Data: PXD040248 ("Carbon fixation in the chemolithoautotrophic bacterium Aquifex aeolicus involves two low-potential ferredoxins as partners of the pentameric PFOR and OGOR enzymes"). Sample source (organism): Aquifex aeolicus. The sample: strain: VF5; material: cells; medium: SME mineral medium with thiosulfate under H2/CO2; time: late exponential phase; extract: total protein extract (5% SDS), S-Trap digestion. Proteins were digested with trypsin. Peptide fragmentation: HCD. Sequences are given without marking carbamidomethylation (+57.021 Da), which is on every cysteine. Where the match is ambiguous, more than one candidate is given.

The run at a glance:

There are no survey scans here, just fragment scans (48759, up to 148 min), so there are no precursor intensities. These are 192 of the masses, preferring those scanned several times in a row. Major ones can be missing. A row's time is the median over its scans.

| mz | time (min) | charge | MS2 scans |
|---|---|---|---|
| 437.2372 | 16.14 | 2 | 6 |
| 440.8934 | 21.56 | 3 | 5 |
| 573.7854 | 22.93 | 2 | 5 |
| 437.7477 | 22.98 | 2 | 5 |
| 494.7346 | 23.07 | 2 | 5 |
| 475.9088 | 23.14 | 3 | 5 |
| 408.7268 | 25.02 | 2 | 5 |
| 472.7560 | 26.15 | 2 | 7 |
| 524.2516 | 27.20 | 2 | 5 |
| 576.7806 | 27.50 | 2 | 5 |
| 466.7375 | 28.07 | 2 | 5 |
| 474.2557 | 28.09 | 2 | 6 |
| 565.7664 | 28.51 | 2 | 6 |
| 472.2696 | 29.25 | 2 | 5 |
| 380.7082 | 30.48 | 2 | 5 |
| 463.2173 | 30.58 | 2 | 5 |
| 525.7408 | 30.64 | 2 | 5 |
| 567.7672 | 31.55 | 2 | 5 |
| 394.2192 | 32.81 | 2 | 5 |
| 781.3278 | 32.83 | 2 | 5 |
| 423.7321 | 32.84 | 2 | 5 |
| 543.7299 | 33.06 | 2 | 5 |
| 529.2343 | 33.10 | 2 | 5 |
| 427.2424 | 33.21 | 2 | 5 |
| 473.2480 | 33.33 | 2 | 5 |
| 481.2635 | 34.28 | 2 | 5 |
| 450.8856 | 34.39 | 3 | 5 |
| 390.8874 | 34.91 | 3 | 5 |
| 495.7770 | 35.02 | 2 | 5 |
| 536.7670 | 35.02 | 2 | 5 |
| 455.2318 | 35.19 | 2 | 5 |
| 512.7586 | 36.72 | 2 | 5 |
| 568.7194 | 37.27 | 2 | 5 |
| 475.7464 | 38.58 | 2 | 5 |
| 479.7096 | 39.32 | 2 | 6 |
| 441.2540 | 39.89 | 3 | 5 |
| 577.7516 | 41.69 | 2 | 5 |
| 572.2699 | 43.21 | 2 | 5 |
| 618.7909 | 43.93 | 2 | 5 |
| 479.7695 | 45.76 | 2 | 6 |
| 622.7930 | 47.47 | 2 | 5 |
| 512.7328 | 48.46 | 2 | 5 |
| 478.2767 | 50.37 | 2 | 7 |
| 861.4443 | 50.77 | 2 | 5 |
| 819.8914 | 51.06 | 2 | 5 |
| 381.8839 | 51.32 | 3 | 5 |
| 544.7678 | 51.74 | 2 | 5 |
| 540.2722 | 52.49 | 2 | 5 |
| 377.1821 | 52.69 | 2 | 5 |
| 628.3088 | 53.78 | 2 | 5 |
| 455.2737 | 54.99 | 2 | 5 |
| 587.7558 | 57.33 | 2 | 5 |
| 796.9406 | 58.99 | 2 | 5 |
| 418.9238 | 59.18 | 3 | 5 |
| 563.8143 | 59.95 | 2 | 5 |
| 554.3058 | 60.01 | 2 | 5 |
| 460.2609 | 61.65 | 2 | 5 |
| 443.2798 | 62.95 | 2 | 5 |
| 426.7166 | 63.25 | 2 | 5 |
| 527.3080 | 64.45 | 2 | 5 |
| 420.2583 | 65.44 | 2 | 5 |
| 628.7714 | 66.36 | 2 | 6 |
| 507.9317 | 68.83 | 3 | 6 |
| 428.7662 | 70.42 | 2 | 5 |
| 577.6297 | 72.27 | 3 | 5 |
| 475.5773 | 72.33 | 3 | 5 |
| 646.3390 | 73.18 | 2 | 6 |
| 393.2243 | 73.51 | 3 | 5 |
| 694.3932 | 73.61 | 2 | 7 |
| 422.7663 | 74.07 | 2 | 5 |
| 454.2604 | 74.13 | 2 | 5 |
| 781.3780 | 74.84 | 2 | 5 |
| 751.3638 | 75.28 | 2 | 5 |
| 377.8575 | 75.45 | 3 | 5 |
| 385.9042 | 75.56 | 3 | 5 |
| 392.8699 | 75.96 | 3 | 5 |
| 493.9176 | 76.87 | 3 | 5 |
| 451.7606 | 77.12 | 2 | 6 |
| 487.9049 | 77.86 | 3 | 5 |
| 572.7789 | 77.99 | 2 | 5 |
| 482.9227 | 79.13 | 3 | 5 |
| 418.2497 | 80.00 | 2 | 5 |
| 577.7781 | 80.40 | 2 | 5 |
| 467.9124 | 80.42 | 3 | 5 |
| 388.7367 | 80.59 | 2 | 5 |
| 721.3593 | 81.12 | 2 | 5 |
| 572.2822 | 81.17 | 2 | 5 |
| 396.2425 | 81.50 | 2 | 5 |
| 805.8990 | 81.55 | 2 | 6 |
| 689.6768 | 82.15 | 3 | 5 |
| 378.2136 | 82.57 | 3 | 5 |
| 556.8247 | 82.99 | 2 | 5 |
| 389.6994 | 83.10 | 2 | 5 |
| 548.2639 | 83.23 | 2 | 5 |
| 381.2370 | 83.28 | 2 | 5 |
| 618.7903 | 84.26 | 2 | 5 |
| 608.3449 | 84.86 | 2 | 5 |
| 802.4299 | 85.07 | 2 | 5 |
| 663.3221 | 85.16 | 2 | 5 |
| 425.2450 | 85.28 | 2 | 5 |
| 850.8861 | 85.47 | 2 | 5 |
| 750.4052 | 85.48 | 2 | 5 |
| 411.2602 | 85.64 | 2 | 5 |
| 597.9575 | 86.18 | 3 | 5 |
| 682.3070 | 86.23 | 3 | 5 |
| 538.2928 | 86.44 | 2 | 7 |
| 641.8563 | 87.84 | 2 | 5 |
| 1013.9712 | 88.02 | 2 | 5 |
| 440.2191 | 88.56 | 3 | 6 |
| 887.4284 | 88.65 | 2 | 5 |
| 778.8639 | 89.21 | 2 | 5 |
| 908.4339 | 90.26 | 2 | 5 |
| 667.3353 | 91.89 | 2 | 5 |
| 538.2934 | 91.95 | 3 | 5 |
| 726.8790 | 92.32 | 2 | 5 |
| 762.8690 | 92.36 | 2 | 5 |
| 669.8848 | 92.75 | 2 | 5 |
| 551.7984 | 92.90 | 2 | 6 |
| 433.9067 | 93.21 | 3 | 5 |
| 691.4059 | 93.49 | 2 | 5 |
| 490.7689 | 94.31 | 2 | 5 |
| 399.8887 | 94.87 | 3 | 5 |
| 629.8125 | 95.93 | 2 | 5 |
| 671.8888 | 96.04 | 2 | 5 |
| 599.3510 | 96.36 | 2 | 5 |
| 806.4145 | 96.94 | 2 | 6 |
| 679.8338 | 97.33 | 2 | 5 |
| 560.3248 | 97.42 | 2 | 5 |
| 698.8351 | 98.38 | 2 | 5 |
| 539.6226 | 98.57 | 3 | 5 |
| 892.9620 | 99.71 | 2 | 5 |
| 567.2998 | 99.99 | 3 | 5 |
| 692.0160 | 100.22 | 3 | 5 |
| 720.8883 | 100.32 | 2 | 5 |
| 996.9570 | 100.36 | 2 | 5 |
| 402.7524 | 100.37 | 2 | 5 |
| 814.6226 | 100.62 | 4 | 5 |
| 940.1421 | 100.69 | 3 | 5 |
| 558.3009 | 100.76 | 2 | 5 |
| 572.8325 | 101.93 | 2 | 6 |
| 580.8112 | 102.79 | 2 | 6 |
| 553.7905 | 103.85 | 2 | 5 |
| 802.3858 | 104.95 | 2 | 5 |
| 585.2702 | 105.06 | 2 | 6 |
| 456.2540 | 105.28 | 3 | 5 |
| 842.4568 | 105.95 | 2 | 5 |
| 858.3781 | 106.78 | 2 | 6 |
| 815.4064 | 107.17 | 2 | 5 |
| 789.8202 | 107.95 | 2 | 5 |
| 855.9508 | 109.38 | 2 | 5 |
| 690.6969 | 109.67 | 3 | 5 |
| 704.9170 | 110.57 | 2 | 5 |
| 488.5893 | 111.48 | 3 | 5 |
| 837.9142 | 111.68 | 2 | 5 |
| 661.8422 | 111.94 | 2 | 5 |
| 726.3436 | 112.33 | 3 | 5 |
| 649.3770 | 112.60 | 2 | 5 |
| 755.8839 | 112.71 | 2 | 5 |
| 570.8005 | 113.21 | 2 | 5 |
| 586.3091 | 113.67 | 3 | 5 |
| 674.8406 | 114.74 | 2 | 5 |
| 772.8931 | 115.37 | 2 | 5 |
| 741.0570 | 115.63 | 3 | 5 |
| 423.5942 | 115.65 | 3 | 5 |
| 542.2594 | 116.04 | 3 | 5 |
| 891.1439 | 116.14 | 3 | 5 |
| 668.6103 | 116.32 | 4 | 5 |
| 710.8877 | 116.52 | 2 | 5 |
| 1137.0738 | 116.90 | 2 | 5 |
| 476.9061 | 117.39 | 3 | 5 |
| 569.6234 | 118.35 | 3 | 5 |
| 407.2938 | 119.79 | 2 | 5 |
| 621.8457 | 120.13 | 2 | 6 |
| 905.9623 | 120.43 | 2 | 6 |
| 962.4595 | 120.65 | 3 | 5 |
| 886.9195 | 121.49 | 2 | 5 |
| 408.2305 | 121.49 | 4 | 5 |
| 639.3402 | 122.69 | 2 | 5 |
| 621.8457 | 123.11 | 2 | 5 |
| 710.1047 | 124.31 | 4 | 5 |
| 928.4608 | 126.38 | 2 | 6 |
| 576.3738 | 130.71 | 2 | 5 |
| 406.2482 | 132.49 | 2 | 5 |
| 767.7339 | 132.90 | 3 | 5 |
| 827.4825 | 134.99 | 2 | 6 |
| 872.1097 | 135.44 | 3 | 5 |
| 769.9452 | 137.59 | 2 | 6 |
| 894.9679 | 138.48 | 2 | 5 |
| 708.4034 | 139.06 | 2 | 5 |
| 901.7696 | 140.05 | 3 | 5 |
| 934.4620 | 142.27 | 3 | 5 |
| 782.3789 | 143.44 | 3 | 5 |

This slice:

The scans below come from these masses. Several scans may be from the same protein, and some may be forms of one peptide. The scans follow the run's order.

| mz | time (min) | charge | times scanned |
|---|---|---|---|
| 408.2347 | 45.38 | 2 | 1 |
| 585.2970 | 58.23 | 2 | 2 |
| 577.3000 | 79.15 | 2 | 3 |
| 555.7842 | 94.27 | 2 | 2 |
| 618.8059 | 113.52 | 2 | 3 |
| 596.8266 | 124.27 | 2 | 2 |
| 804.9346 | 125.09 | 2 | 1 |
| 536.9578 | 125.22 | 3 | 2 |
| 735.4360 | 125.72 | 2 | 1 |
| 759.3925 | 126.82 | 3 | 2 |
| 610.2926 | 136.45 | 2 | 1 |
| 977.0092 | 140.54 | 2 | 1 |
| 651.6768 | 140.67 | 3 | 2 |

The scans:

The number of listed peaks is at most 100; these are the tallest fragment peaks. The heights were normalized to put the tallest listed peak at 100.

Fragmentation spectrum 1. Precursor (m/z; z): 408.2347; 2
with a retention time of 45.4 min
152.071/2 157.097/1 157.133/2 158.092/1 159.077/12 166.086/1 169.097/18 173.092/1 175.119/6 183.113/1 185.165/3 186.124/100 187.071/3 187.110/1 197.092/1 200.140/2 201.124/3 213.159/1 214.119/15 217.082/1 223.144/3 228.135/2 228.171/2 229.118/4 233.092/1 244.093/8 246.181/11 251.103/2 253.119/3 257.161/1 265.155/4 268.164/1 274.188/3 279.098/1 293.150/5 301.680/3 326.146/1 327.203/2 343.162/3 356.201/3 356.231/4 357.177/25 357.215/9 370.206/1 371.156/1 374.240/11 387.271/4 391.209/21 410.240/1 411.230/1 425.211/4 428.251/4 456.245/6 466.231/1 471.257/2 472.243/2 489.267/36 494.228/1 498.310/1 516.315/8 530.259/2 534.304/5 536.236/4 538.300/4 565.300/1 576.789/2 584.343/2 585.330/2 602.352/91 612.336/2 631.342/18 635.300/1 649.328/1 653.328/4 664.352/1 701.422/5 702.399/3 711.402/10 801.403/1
Ion assignments: 185.165 int(VL-CO), 186.124 a2, 197.092 b2-NH3, 200.140 int(QV-CO), 201.124 int(LD-CO), 213.159 int(VL), 214.119 b2, 228.135 int(QV), 228.171 y2-H2O, 229.118 int(LD), 244.093 int(DQ), 246.181 y2, 301.680 y5²⁺, 327.203 b3, 343.162 int(DQV), 356.231 y3-H2O, 357.177 int(LDQ), 357.215 y3-NH3, 374.240 y3, 456.245 int(VLDQ), 471.257 y4-H2O, 472.243 y4-NH3, 489.267 y4, 584.343 y5-H2O, 585.330 y5-NH3, 602.352 y5, 701.422 y6
Interpretation: NVLDQVK
Confidence in the match: secure
Not ruled out: none
Protein: ATP-dependent Clp protease (clpC, O67325)

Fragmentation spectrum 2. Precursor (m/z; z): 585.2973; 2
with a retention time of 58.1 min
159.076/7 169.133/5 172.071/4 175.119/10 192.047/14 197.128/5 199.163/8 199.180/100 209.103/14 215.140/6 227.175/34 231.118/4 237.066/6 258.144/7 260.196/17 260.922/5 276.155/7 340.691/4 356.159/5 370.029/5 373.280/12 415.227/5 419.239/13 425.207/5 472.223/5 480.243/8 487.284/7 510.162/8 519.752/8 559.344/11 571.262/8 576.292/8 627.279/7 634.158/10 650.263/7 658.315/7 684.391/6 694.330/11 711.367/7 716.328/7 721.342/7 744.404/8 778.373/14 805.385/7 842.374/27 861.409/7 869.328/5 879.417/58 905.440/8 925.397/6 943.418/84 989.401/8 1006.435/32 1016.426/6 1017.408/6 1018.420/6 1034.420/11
Ion assignments: 159.076 int(TG), 197.128 int(IT-H2O), 199.180 a2, 215.140 int(IT), 227.175 b2, 258.144 y2-H2O, 276.155 y2, 480.243 y4, 519.752 y10-H2O²⁺, 576.292 precursor-H2O²⁺, 627.279 y5, 778.373 y8-CH4SO, 842.374 y8, 879.417 y9-CH4SO, 943.418 y9
Interpretation: LITGGTM(+15.99)GFEK
Confidence in the match: secure
Not ruled out: none
Protein: ATP-dependent Clp protease (clpC, O67325)

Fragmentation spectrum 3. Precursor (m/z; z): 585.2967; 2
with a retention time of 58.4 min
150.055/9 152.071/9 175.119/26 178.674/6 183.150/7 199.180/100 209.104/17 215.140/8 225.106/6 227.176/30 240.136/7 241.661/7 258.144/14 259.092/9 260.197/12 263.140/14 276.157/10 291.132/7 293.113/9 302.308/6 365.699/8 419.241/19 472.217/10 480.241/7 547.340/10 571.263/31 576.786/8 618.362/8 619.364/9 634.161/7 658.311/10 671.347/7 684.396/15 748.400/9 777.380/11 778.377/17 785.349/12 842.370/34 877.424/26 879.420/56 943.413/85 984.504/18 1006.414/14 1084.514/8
Same precursor as scan 2 and at about the same time. The peaks in common include that scan's b2, y2, y4, y8 and y9.
Ion assignments: 199.180 a2, 215.140 int(IT), 227.176 b2, 258.144 y2-H2O, 276.157 y2, 472.217 y9²⁺, 480.241 y4, 576.786 precursor-NH3²⁺, 778.377 y8-CH4SO, 785.349 y7, 842.370 y8, 879.420 y9-CH4SO, 943.413 y9
Interpretation: LITGGTM(+15.99)GFEK
Confidence in the match: secure
Not ruled out: none
Protein: ATP-dependent Clp protease (clpC, O67325)

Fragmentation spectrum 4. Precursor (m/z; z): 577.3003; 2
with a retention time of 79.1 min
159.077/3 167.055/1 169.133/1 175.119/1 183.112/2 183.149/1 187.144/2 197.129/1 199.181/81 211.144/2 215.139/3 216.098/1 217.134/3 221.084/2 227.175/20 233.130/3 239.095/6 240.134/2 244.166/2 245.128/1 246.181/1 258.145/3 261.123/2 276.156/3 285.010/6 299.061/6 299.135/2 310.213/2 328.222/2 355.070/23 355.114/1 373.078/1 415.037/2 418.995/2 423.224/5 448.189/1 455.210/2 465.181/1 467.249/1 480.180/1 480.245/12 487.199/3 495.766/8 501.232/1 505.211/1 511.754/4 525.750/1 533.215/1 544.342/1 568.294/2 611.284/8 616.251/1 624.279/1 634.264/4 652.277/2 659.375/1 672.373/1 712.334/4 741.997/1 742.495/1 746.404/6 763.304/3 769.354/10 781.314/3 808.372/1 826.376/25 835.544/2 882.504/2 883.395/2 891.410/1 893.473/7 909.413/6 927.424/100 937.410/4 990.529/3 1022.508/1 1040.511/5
Relative to scan 3, the neutral mass is about 15.99 Da lighter. The peaks in common include that scan's b2, y2 and y4. Shifted by that mass: scan 3's y7 to 769.354, y8 to 826.376, y9 to 927.424.
Ion assignments: 159.077 int(TG), 187.144 int(IT-CO), 197.129 int(IT-H2O), 199.181 a2, 215.139 int(IT), 216.098 int(TGG), 227.175 b2, 258.145 y2-H2O, 276.156 y2, 310.213 b3-H2O, 328.222 b3, 423.224 y3, 455.210 y9-H2O²⁺, 465.181 int(MGFE), 480.245 y4, 511.754 y10-H2O²⁺, 568.294 precursor-H2O²⁺, 611.284 y5, 712.334 y6, 769.354 y7, 808.372 y8-H2O, 826.376 y8, 909.413 y9-H2O, 927.424 y9, 1040.511 y10
Interpretation: LITGGTMGFEK
Confidence in the match: secure
Not ruled out: none
Protein: ATP-dependent Clp protease (clpC, O67325)

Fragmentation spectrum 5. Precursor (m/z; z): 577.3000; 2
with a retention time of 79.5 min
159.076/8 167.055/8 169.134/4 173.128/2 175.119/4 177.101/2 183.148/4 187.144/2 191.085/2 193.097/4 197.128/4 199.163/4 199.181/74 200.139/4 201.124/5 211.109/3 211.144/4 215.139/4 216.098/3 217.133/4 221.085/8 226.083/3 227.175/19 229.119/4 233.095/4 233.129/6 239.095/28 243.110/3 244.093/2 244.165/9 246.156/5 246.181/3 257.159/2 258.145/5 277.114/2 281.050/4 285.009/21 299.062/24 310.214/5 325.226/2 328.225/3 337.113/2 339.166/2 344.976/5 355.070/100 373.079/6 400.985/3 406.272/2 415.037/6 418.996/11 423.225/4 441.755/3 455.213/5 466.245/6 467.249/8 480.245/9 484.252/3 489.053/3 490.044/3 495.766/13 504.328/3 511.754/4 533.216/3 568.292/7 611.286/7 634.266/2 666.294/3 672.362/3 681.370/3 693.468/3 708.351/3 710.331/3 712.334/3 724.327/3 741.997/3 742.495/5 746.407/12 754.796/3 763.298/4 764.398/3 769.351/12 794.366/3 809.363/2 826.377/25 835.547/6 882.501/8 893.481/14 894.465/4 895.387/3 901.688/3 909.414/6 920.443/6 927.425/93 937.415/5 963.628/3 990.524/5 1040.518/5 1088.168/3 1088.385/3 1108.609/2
Same precursor as scan 4 and at about the same time. Shared peaks include that scan's y3, y4, y5, y6, y7, y8, y9 and y10.
Ion assignments: 199.181 a2, 216.098 int(TGG), 227.175 b2, 258.145 y2-H2O, 310.214 b3-H2O, 328.225 b3, 423.225 y3, 455.213 y9-H2O²⁺, 480.245 y4, 511.754 y10-H2O²⁺, 568.292 precursor-H2O²⁺, 611.286 y5, 712.334 y6, 769.351 y7, 826.377 y8, 909.414 y9-H2O, 927.425 y9, 1040.518 y10
Interpretation: LITGGTMGFEK
Confidence in the match: secure
Not ruled out: none
Protein: ATP-dependent Clp protease (clpC, O67325)

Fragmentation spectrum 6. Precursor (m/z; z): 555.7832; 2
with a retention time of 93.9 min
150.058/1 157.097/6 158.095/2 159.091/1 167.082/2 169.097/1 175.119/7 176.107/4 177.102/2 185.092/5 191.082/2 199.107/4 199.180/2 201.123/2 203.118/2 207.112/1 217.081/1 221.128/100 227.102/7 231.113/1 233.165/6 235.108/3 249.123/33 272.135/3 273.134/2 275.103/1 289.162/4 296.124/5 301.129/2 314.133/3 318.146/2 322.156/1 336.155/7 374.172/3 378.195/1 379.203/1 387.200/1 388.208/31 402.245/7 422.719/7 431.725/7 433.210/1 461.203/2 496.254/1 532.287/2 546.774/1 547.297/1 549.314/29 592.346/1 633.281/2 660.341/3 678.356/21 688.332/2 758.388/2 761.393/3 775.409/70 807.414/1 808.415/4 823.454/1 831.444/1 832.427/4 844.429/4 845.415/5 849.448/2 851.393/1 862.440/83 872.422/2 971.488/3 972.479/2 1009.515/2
Ion assignments: 157.097 int(SP-CO), 158.095 y1-NH3, 167.082 int(SP-H2O), 175.119 y1, 185.092 int(SP), 199.107 int(PE-CO), 207.112 int(FS-CO), 221.128 a2, 227.102 int(PE), 231.113 b2-H2O, 235.108 int(FS), 249.123 b2, 272.135 y2-NH3, 289.162 y2, 296.124 int(SPE-H2O), 314.133 int(SPE), 318.146 b3-H2O, 336.155 b3, 374.172 int(PEF), 379.203 y6-H2O²⁺, 388.208 y6²⁺, 402.245 y3, 422.719 y7-H2O²⁺, 431.725 y7²⁺, 433.210 b4, 461.203 int(FSPE), 496.254 y8-H2O²⁺, 532.287 y4-NH3, 546.774 precursor-H2O²⁺, 549.314 y4, 660.341 y5-H2O, 678.356 y5, 758.388 y6-NH3, 775.409 y6, 844.429 y7-H2O, 845.415 y7-NH3, 862.440 y7, 1009.515 y8
Interpretation: TFSPEFLNR
Confidence in the match: secure
Not ruled out: none
Protein: ATP-dependent Clp protease (clpC, O67325)

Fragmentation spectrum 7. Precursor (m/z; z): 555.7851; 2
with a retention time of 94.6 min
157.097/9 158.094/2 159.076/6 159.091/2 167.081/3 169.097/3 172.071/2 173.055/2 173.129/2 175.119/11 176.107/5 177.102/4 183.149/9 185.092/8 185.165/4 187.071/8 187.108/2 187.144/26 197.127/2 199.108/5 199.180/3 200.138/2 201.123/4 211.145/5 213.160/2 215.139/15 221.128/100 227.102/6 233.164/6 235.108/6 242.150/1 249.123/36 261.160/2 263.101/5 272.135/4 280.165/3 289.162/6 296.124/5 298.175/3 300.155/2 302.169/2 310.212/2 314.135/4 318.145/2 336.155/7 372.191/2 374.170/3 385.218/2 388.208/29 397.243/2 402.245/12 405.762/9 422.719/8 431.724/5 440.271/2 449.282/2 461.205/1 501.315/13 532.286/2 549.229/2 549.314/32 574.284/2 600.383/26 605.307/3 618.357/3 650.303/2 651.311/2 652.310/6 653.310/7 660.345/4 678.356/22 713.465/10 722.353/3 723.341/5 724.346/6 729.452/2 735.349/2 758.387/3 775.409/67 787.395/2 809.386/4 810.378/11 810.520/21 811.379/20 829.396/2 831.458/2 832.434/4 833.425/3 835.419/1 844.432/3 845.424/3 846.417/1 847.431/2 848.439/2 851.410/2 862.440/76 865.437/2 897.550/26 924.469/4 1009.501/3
The same precursor as scan 6. Recurring here: scan 6's y3, y4, y5, y6, y6²⁺, y7, y7²⁺ and y8.
Ion assignments: 157.097 int(SP-CO), 158.094 y1-NH3, 167.081 int(SP-H2O), 175.119 y1, 185.092 int(SP), 199.108 int(PE-CO), 221.128 a2, 227.102 int(PE), 233.164 int(FL-CO), 235.108 int(FS), 249.123 b2, 261.160 int(FL), 272.135 y2-NH3, 289.162 y2, 296.124 int(SPE-H2O), 314.135 int(SPE), 318.145 b3-H2O, 336.155 b3, 374.170 int(PEF), 385.218 y3-NH3, 388.208 y6²⁺, 402.245 y3, 422.719 y7-H2O²⁺, 431.724 y7²⁺, 461.205 int(FSPE), 532.286 y4-NH3, 549.314 y4, 660.345 y5-H2O, 678.356 y5, 758.387 y6-NH3, 775.409 y6, 844.432 y7-H2O, 862.440 y7, 1009.501 y8
Interpretation: TFSPEFLNR
Confidence in the match: secure
Not ruled out: none
Protein: ATP-dependent Clp protease (clpC, O67325)
Likely interfering peptide: TLSPIVVINR, 2+, precursor 556.35. Ions: 215.139 b2, 302.169 b3, 501.315 y4, 600.383 y5, 713.465 y6, 810.520 y7, 897.550 y8

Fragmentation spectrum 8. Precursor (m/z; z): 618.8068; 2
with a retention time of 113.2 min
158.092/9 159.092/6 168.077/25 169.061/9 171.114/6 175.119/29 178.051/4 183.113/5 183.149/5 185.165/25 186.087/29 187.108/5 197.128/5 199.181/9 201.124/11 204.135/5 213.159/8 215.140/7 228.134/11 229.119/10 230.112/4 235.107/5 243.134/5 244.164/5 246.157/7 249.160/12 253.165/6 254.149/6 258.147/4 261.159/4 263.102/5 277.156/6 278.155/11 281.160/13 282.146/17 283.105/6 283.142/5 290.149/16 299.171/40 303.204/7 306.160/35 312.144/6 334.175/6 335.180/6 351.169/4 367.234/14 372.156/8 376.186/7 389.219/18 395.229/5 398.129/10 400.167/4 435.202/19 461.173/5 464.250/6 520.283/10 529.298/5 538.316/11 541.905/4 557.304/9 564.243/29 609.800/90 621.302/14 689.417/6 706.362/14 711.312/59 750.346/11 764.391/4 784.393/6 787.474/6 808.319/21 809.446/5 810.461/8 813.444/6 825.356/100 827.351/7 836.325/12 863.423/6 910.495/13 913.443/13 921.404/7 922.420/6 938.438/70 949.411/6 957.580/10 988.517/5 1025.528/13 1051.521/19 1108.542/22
Ion assignments: 158.092 a2, 168.077 b2-H2O, 169.061 b2-NH3, 171.114 int(GL), 175.119 y1, 186.087 b2, 228.134 int(LN), 281.160 b3-H2O, 282.146 b3-NH3, 299.171 b3, 306.160 y2, 395.229 b4-NH3, 435.202 y3, 564.243 y4, 609.800 precursor-H2O²⁺, 711.312 y5, 784.393 b7-H2O, 825.356 y6, 913.443 b8-H2O, 921.404 y7-NH3, 938.438 y7, 1051.521 y8, 1108.542 y9
Interpretation: QGLLNFEEMR
Confidence in the match: secure
Not ruled out: none
Protein: ATP-dependent Clp protease (clpC, O67325)

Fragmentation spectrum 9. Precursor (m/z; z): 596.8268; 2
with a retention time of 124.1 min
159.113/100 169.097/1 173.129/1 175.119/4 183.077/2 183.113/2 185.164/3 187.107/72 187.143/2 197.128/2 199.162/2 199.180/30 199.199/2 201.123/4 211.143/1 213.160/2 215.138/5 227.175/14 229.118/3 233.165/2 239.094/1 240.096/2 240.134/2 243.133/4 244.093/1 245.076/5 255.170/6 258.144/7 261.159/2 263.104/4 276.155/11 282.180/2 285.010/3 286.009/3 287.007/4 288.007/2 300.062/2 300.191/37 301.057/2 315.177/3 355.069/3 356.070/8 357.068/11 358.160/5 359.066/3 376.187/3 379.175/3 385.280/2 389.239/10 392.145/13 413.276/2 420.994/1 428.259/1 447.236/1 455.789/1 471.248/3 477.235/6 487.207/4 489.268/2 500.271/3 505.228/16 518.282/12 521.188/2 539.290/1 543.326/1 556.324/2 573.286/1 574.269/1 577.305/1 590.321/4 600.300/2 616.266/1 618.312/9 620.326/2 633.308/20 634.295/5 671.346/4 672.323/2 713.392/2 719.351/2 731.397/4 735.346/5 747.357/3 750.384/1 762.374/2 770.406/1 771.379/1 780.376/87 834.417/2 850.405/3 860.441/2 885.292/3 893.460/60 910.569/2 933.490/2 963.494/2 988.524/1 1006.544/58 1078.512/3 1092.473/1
Ion assignments: 159.113 a2, 169.097 b2-H2O, 185.164 int(VL-CO), 187.107 b2, 199.180 int(LL-CO), 213.160 int(VL), 215.138 int(EI-CO), 227.175 int(LL), 233.165 int(LF-CO), 243.133 int(EI), 245.076 int(DE), 258.144 y2-H2O, 261.159 int(LF), 263.104 int(FD), 276.155 y2, 282.180 b3-H2O, 300.191 b3, 358.160 int(DEI), 376.187 int(LFD), 385.280 a4, 389.239 y3, 392.145 int(FDE), 413.276 b4, 447.236 y7²⁺, 487.207 int(DEIE), 489.268 int(LLFD), 500.271 y4-H2O, 505.228 int(LFDE), 518.282 y4, 633.308 y5, 780.376 y6, 893.460 y7, 1006.544 y8
Interpretation: SVLLFDEIEK
Confidence in the match: secure
Not ruled out: none
Protein: ATP-dependent Clp protease (clpC, O67325)

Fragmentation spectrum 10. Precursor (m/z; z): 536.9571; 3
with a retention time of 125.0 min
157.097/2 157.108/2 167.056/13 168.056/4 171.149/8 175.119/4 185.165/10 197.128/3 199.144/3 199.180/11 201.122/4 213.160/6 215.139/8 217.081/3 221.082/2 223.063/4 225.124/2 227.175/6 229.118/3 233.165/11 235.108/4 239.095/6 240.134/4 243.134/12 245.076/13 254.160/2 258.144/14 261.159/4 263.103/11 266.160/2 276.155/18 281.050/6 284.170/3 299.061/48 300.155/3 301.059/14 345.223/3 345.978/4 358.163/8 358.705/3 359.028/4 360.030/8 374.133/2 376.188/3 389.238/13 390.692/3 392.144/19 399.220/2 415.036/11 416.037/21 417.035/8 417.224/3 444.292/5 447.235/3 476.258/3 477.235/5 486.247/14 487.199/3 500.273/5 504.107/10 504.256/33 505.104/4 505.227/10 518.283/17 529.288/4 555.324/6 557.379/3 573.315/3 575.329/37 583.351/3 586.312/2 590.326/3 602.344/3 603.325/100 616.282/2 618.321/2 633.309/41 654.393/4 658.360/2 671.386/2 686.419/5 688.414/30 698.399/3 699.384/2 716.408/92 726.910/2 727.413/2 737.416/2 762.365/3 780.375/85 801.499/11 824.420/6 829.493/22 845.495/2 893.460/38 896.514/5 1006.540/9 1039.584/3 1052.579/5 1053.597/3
Against scan 9, this peptide measures about 416.21 Da heavier. Shared peaks include scan 9's y2, y3, y4, y5, y6, y7, y7²⁺ and y8. Shifted by that mass: scan 9's b2 to 603.325 (b5 here), b3 to 716.408 (b6 here), b4 to 829.493 (b7 here).
Ion assignments: 185.165 int(VL-CO), 199.180 int(LL-CO), 213.160 int(VL), 215.139 int(EI-CO), 217.081 int(DE-CO), 225.124 int(EI-H2O), 227.175 int(LL), 233.165 int(LF-CO), 235.108 int(FD-CO), 243.134 int(EI), 245.076 int(DE), 254.160 b2, 258.144 y2-H2O, 261.159 int(LF), 263.103 int(FD), 276.155 y2, 358.163 int(DEI), 358.705 b6²⁺, 374.133 int(FDE-H2O), 376.188 int(LFD), 389.238 y3, 390.692 y6²⁺, 392.144 int(FDE), 417.224 b3, 447.235 y7²⁺, 476.258 a4, 486.247 b4-H2O, 487.199 int(DEIE), 500.273 y4-H2O, 504.256 b4, 505.227 int(LFDE), 518.283 y4, 575.329 a5, 603.325 b5, 616.282 y5-NH3, 633.309 y5, 658.360 b11-H2O²⁺, 688.414 a6, 698.399 b6-H2O, 699.384 b6-NH3, 716.408 b6, 762.365 y6-H2O, 780.375 y6, 801.499 a7, 829.493 b7, 893.460 y7, 1006.540 y8
Interpretation: RPYSVLLFDEIEK
Confidence in the match: secure
Not ruled out: none
Protein: ATP-dependent Clp protease (clpC, O67325)

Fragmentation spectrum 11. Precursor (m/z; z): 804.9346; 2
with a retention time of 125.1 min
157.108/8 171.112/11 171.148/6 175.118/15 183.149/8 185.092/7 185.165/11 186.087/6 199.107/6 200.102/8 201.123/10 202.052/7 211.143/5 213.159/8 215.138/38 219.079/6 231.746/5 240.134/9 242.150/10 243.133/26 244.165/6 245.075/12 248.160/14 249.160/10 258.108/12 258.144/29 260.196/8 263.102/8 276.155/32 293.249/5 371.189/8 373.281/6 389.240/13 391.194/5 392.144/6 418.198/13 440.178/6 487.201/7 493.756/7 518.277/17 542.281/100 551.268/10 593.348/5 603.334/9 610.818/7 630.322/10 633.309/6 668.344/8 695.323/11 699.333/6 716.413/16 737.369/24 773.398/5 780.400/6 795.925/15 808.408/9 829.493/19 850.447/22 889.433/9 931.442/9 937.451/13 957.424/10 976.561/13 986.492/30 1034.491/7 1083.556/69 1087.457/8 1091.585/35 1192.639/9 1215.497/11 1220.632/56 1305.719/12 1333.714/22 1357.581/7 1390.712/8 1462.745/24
The same neutral mass as scan 10, in a different charge state and at about the same time. Shared peaks include scan 10's b6, b7, y2, y3, y4 and y5.
Ion assignments: 258.144 y2-H2O, 276.155 y2, 389.240 y3, 392.144 int(FDE), 487.201 int(DEIE), 518.277 y4, 610.818 b10²⁺, 633.309 y5, 716.413 b6, 795.925 precursor-H2O²⁺, 829.493 b7, 976.561 b8, 1091.585 b9, 1192.639 y10, 1220.632 b10, 1305.719 a11, 1333.714 b11, 1462.745 b12
Interpretation: RPYSVLLFDEIEK
Confidence in the match: secure
Not ruled out: none
Protein: ATP-dependent Clp protease (clpC, O67325)

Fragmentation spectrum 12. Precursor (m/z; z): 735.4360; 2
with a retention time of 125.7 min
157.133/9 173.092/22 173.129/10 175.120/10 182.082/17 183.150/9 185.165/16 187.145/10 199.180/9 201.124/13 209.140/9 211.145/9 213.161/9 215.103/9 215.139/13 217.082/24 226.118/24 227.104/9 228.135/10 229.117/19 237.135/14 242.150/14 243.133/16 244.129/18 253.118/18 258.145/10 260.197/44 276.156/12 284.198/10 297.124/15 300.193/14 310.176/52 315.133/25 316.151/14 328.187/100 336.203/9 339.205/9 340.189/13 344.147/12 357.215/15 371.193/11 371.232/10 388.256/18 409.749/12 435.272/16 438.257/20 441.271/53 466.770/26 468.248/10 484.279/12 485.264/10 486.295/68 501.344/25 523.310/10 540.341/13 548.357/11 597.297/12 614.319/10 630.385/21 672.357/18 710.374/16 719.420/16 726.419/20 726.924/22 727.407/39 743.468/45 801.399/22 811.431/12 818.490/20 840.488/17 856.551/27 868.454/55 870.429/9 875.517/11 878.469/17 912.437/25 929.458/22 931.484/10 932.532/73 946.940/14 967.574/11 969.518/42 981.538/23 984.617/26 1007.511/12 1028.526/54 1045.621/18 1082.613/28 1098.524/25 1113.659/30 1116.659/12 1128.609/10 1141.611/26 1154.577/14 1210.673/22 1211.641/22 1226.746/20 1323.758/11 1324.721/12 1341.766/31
Ion assignments: 226.118 b2-H2O, 227.104 b2-NH3, 244.129 b2, 260.197 y2, 339.205 b3-H2O, 340.189 b3-NH3, 357.215 b3, 371.193 int(IEQ), 371.232 y3-NH3, 388.256 y3, 468.248 b4-H2O, 484.279 int(IEQI), 485.264 b8²⁺, 501.344 y4, 597.297 b5-NH3, 614.319 b5, 630.385 y5, 710.374 b6-NH3, 726.419 precursor-H2O²⁺, 726.924 precursor-NH3²⁺, 727.407 b6, 743.468 y6, 840.488 b7, 856.551 y7, 967.574 y8-NH3, 969.518 b8, 984.617 y8, 1082.613 b9, 1113.659 y9, 1210.673 b10, 1226.746 y10, 1323.758 b11, 1324.721 y11-NH3, 1341.766 y11
Interpretation: KDIEQILELQLK
Confidence in the match: probable
Not ruled out: none
Protein: ATP-dependent Clp protease (clpC, O67325)

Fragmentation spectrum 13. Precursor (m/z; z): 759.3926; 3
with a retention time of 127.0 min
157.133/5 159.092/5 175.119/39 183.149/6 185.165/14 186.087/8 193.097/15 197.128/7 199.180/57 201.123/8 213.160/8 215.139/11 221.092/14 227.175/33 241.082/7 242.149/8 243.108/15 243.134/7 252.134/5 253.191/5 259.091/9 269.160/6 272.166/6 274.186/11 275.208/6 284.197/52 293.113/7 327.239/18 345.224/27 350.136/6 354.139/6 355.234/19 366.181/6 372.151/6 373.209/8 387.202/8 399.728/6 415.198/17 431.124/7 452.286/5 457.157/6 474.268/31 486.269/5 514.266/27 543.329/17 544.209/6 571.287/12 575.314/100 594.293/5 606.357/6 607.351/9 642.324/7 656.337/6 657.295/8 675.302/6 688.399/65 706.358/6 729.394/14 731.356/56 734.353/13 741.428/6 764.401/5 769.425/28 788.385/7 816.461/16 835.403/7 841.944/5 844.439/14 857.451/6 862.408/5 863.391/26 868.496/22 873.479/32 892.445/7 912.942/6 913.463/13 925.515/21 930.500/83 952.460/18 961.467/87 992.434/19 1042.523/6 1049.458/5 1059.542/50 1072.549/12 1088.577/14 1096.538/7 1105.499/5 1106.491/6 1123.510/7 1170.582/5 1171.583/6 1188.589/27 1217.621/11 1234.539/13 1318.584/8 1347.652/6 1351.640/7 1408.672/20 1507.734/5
Ion assignments: 175.119 y1, 186.087 int(GQ), 193.097 int(GY-CO), 197.128 int(LT-H2O), 199.180 a2, 215.139 int(LT), 221.092 int(GY), 227.175 b2, 241.082 int(EE-H2O), 242.149 int(QL), 243.108 int(GGQ), 252.134 int(PPG), 259.091 int(EE), 274.186 y2, 284.197 b3, 293.113 int(YE), 327.239 a4, 345.224 y3, 350.136 int(GYE), 355.234 b4, 372.151 int(EGGQ), 399.728 y7-H2O²⁺, 415.198 int(PPGY), 452.286 b5, 474.268 y4, 514.266 int(PPGYV), 571.287 int(PPGYVG), 575.314 y5, 606.357 b7, 688.399 y6, 741.428 a8, 769.425 b8, 816.461 y7, 868.496 b9, 873.479 y8, 912.942 y17²⁺, 925.515 b10, 930.500 y9, 952.460 y18-H2O²⁺, 961.467 y18²⁺, 1042.523 y10-NH3, 1059.542 y10, 1088.577 b11, 1170.582 y11-H2O, 1171.583 y11-H2O 13C, 1188.589 y11, 1217.621 b12, 1351.640 y12, 1408.672 y13, 1507.734 y14
Interpretation: LIGAPPGYVGYEEGGQLTEAVR
Confidence in the match: secure
Not ruled out: none
Protein: ATP-dependent Clp protease (clpC, O67325)

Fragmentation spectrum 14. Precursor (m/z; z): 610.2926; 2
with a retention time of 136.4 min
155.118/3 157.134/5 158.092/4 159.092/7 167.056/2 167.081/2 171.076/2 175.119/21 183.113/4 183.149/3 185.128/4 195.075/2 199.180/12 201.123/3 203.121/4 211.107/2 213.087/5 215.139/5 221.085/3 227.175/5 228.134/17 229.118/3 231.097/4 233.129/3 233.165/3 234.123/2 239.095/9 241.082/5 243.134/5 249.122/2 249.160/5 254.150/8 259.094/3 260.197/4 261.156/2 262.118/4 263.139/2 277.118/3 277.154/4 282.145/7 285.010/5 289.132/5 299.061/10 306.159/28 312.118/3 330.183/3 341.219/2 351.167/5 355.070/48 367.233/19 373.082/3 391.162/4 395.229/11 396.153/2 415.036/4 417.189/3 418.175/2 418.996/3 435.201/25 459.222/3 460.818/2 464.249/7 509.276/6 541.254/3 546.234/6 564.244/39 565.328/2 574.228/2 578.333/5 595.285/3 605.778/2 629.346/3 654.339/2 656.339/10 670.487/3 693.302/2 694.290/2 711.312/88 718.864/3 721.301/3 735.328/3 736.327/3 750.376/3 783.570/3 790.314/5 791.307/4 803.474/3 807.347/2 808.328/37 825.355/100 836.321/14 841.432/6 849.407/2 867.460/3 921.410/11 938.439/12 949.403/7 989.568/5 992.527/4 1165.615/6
Against scan 8, the neutral mass is about 17.03 Da lighter. Recurring here: that scan's y1, y2, y3, y4, y5, y6 and y7. Shifted by that mass: that scan's b3 to 282.145.
Ion assignments: 158.092 y1-NH3, 175.119 y1, 199.180 int(LL-CO), 227.175 int(LL), 228.134 int(LN), 231.097 int(EE-CO), 234.123 int(NF-CO), 241.082 int(EE-H2O), 249.122 int(FE-CO), 254.150 a3, 259.094 int(EE), 262.118 int(NF), 277.118 int(FE), 282.145 b3, 289.132 y2-NH3, 306.159 y2, 341.219 int(LLN), 367.233 a4, 391.162 int(NFE), 395.229 b4, 417.189 y3-H2O, 418.175 y3-NH3, 435.201 y3, 509.276 b5, 546.234 y4-H2O, 564.244 y4, 656.339 b6, 693.302 y5-H2O, 694.290 y5-NH3, 711.312 y5, 807.347 y6-H2O, 808.328 y6-NH3, 825.355 y6, 921.410 y7-NH3, 938.439 y7
Interpretation: (-17.03)-QGLLNFEEMR
Confidence in the match: secure
Not ruled out: none
Protein: ATP-dependent Clp protease (clpC, O67325)

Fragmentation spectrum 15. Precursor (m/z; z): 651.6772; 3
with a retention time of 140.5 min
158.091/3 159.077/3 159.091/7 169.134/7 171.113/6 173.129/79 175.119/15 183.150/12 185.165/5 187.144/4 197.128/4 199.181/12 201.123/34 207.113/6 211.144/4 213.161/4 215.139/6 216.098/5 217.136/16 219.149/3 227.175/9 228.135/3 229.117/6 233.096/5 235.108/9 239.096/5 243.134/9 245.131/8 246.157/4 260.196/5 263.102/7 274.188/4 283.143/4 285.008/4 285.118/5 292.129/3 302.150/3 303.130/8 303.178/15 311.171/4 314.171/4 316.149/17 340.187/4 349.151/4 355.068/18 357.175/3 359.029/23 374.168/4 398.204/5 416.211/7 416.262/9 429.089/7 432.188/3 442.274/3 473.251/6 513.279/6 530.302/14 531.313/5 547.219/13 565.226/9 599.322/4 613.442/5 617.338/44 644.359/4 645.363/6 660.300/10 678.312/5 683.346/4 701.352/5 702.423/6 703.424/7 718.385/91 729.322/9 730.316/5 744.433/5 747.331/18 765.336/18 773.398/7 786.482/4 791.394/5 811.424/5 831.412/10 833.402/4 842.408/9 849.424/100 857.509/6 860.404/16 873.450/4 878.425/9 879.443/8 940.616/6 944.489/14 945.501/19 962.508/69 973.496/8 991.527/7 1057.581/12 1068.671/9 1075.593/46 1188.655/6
Ion assignments: 158.091 y1-NH3, 171.113 int(LG), 173.129 a2, 175.119 y1, 187.144 int(TI-CO), 197.128 int(TI-H2O), 199.181 int(II-CO), 201.123 b2, 207.113 int(FS-CO), 215.139 int(TI), 216.098 int(NT), 217.136 int(IM-CO), 227.175 int(II), 228.135 int(NL), 233.096 int(MT), 235.108 int(FS), 245.131 int(IM), 246.157 y2, 263.102 int(DF), 285.118 int(SNT-H2O), 303.130 int(SNT), 303.178 y3, 316.149 b3, 349.151 int(FSN), 416.211 y8-H2O²⁺, 416.262 y4, 473.251 y9-NH3²⁺, 513.279 y5-NH3, 530.302 y5, 599.322 y6-H2O, 617.338 y6, 645.363 y12²⁺, 701.352 y7-NH3, 718.385 y7, 747.331 b7-H2O, 765.336 b7, 831.412 y8-H2O, 849.424 y8, 860.404 b8-H2O, 878.425 b8, 944.489 y9-H2O, 962.508 y9, 973.496 b9-H2O, 1057.581 y10-H2O, 1075.593 y10
Interpretation: TVDFSNTIIIMTSNLGAR
Confidence in the match: secure
Not ruled out: none
Protein: ATP-dependent Clp protease (clpC, O67325)

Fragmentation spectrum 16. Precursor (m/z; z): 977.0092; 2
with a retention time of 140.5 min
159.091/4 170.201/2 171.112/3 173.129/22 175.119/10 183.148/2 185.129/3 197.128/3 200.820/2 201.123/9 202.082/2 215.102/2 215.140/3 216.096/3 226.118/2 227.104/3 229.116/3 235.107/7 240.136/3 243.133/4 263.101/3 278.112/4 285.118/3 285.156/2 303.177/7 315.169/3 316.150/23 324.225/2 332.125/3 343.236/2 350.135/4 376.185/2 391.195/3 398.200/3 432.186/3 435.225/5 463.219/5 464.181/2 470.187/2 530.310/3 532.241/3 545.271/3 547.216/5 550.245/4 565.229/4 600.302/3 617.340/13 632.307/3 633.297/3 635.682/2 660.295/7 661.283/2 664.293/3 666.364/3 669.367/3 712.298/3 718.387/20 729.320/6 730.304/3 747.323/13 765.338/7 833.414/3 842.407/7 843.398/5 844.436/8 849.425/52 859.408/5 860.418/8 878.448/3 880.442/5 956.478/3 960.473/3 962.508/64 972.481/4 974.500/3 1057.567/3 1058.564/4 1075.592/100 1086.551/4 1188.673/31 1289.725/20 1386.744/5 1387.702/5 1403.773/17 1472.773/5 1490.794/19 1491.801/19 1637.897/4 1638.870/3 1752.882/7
The same neutral mass as scan 15, in a different charge state and at about the same time. Shared peaks include scan 15's y1, y3, y5, y6, y7, y8, y9 and y10.
Ion assignments: 171.112 int(LG), 173.129 a2, 175.119 y1, 197.128 int(TI-H2O), 201.123 b2, 202.082 int(SN), 215.102 int(VD), 215.140 int(TI), 216.096 int(NT), 235.107 int(FS), 263.101 int(DF), 285.156 int(NLG), 303.177 y3, 315.169 int(SNL), 316.150 b3, 332.125 int(DFS-H2O), 350.135 int(DFS), 435.225 a4, 463.219 b4, 464.181 int(DFSN), 530.310 y5, 532.241 b5-H2O, 550.245 b5, 600.302 y6-NH3, 617.340 y6, 664.293 b6, 718.387 y7, 747.323 b7-H2O, 765.338 b7, 849.425 y8, 860.418 b8-H2O, 962.508 y9, 1058.564 y10-NH3, 1075.592 y10, 1188.673 y11, 1289.725 y12, 1386.744 y13-NH3, 1403.773 y13, 1472.773 y14-H2O, 1490.794 y14, 1491.801 y14 13C, 1752.882 y16
Interpretation: TVDFSNTIIIMTSNLGAR
Confidence in the match: secure
Not ruled out: none
Protein: ATP-dependent Clp protease (clpC, O67325)

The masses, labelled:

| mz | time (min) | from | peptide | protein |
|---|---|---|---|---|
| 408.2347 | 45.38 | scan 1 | NVLDQVK | clpC |
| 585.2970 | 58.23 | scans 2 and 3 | LITGGTM(+15.99)GFEK | clpC |
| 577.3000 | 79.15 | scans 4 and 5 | LITGGTMGFEK | clpC |
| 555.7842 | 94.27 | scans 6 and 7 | TFSPEFLNR | clpC |
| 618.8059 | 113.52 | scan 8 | QGLLNFEEMR | clpC |
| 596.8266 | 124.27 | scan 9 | SVLLFDEIEK | clpC |
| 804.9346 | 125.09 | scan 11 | RPYSVLLFDEIEK | clpC |
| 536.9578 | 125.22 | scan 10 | RPYSVLLFDEIEK | clpC |
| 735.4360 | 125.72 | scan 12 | KDIEQILELQLK | clpC |
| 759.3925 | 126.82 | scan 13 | LIGAPPGYVGYEEGGQLTEAVR | clpC |
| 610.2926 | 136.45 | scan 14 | (-17.03)-QGLLNFEEMR | clpC |
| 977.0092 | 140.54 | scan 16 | TVDFSNTIIIMTSNLGAR | clpC |
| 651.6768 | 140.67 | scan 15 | TVDFSNTIIIMTSNLGAR | clpC |

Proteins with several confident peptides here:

- Scans 1, 2, 3, 4, 5, 6, 7, 8, 9, 10, 11, 12, 13, 14, 15 and 16: 9 peptides of ATP-dependent Clp protease (clpC, O67325). These scans cover residues 579-600, 602-614, 639-667, 669-678, 680-686, 688-696 and 709-720 of its 810 residues.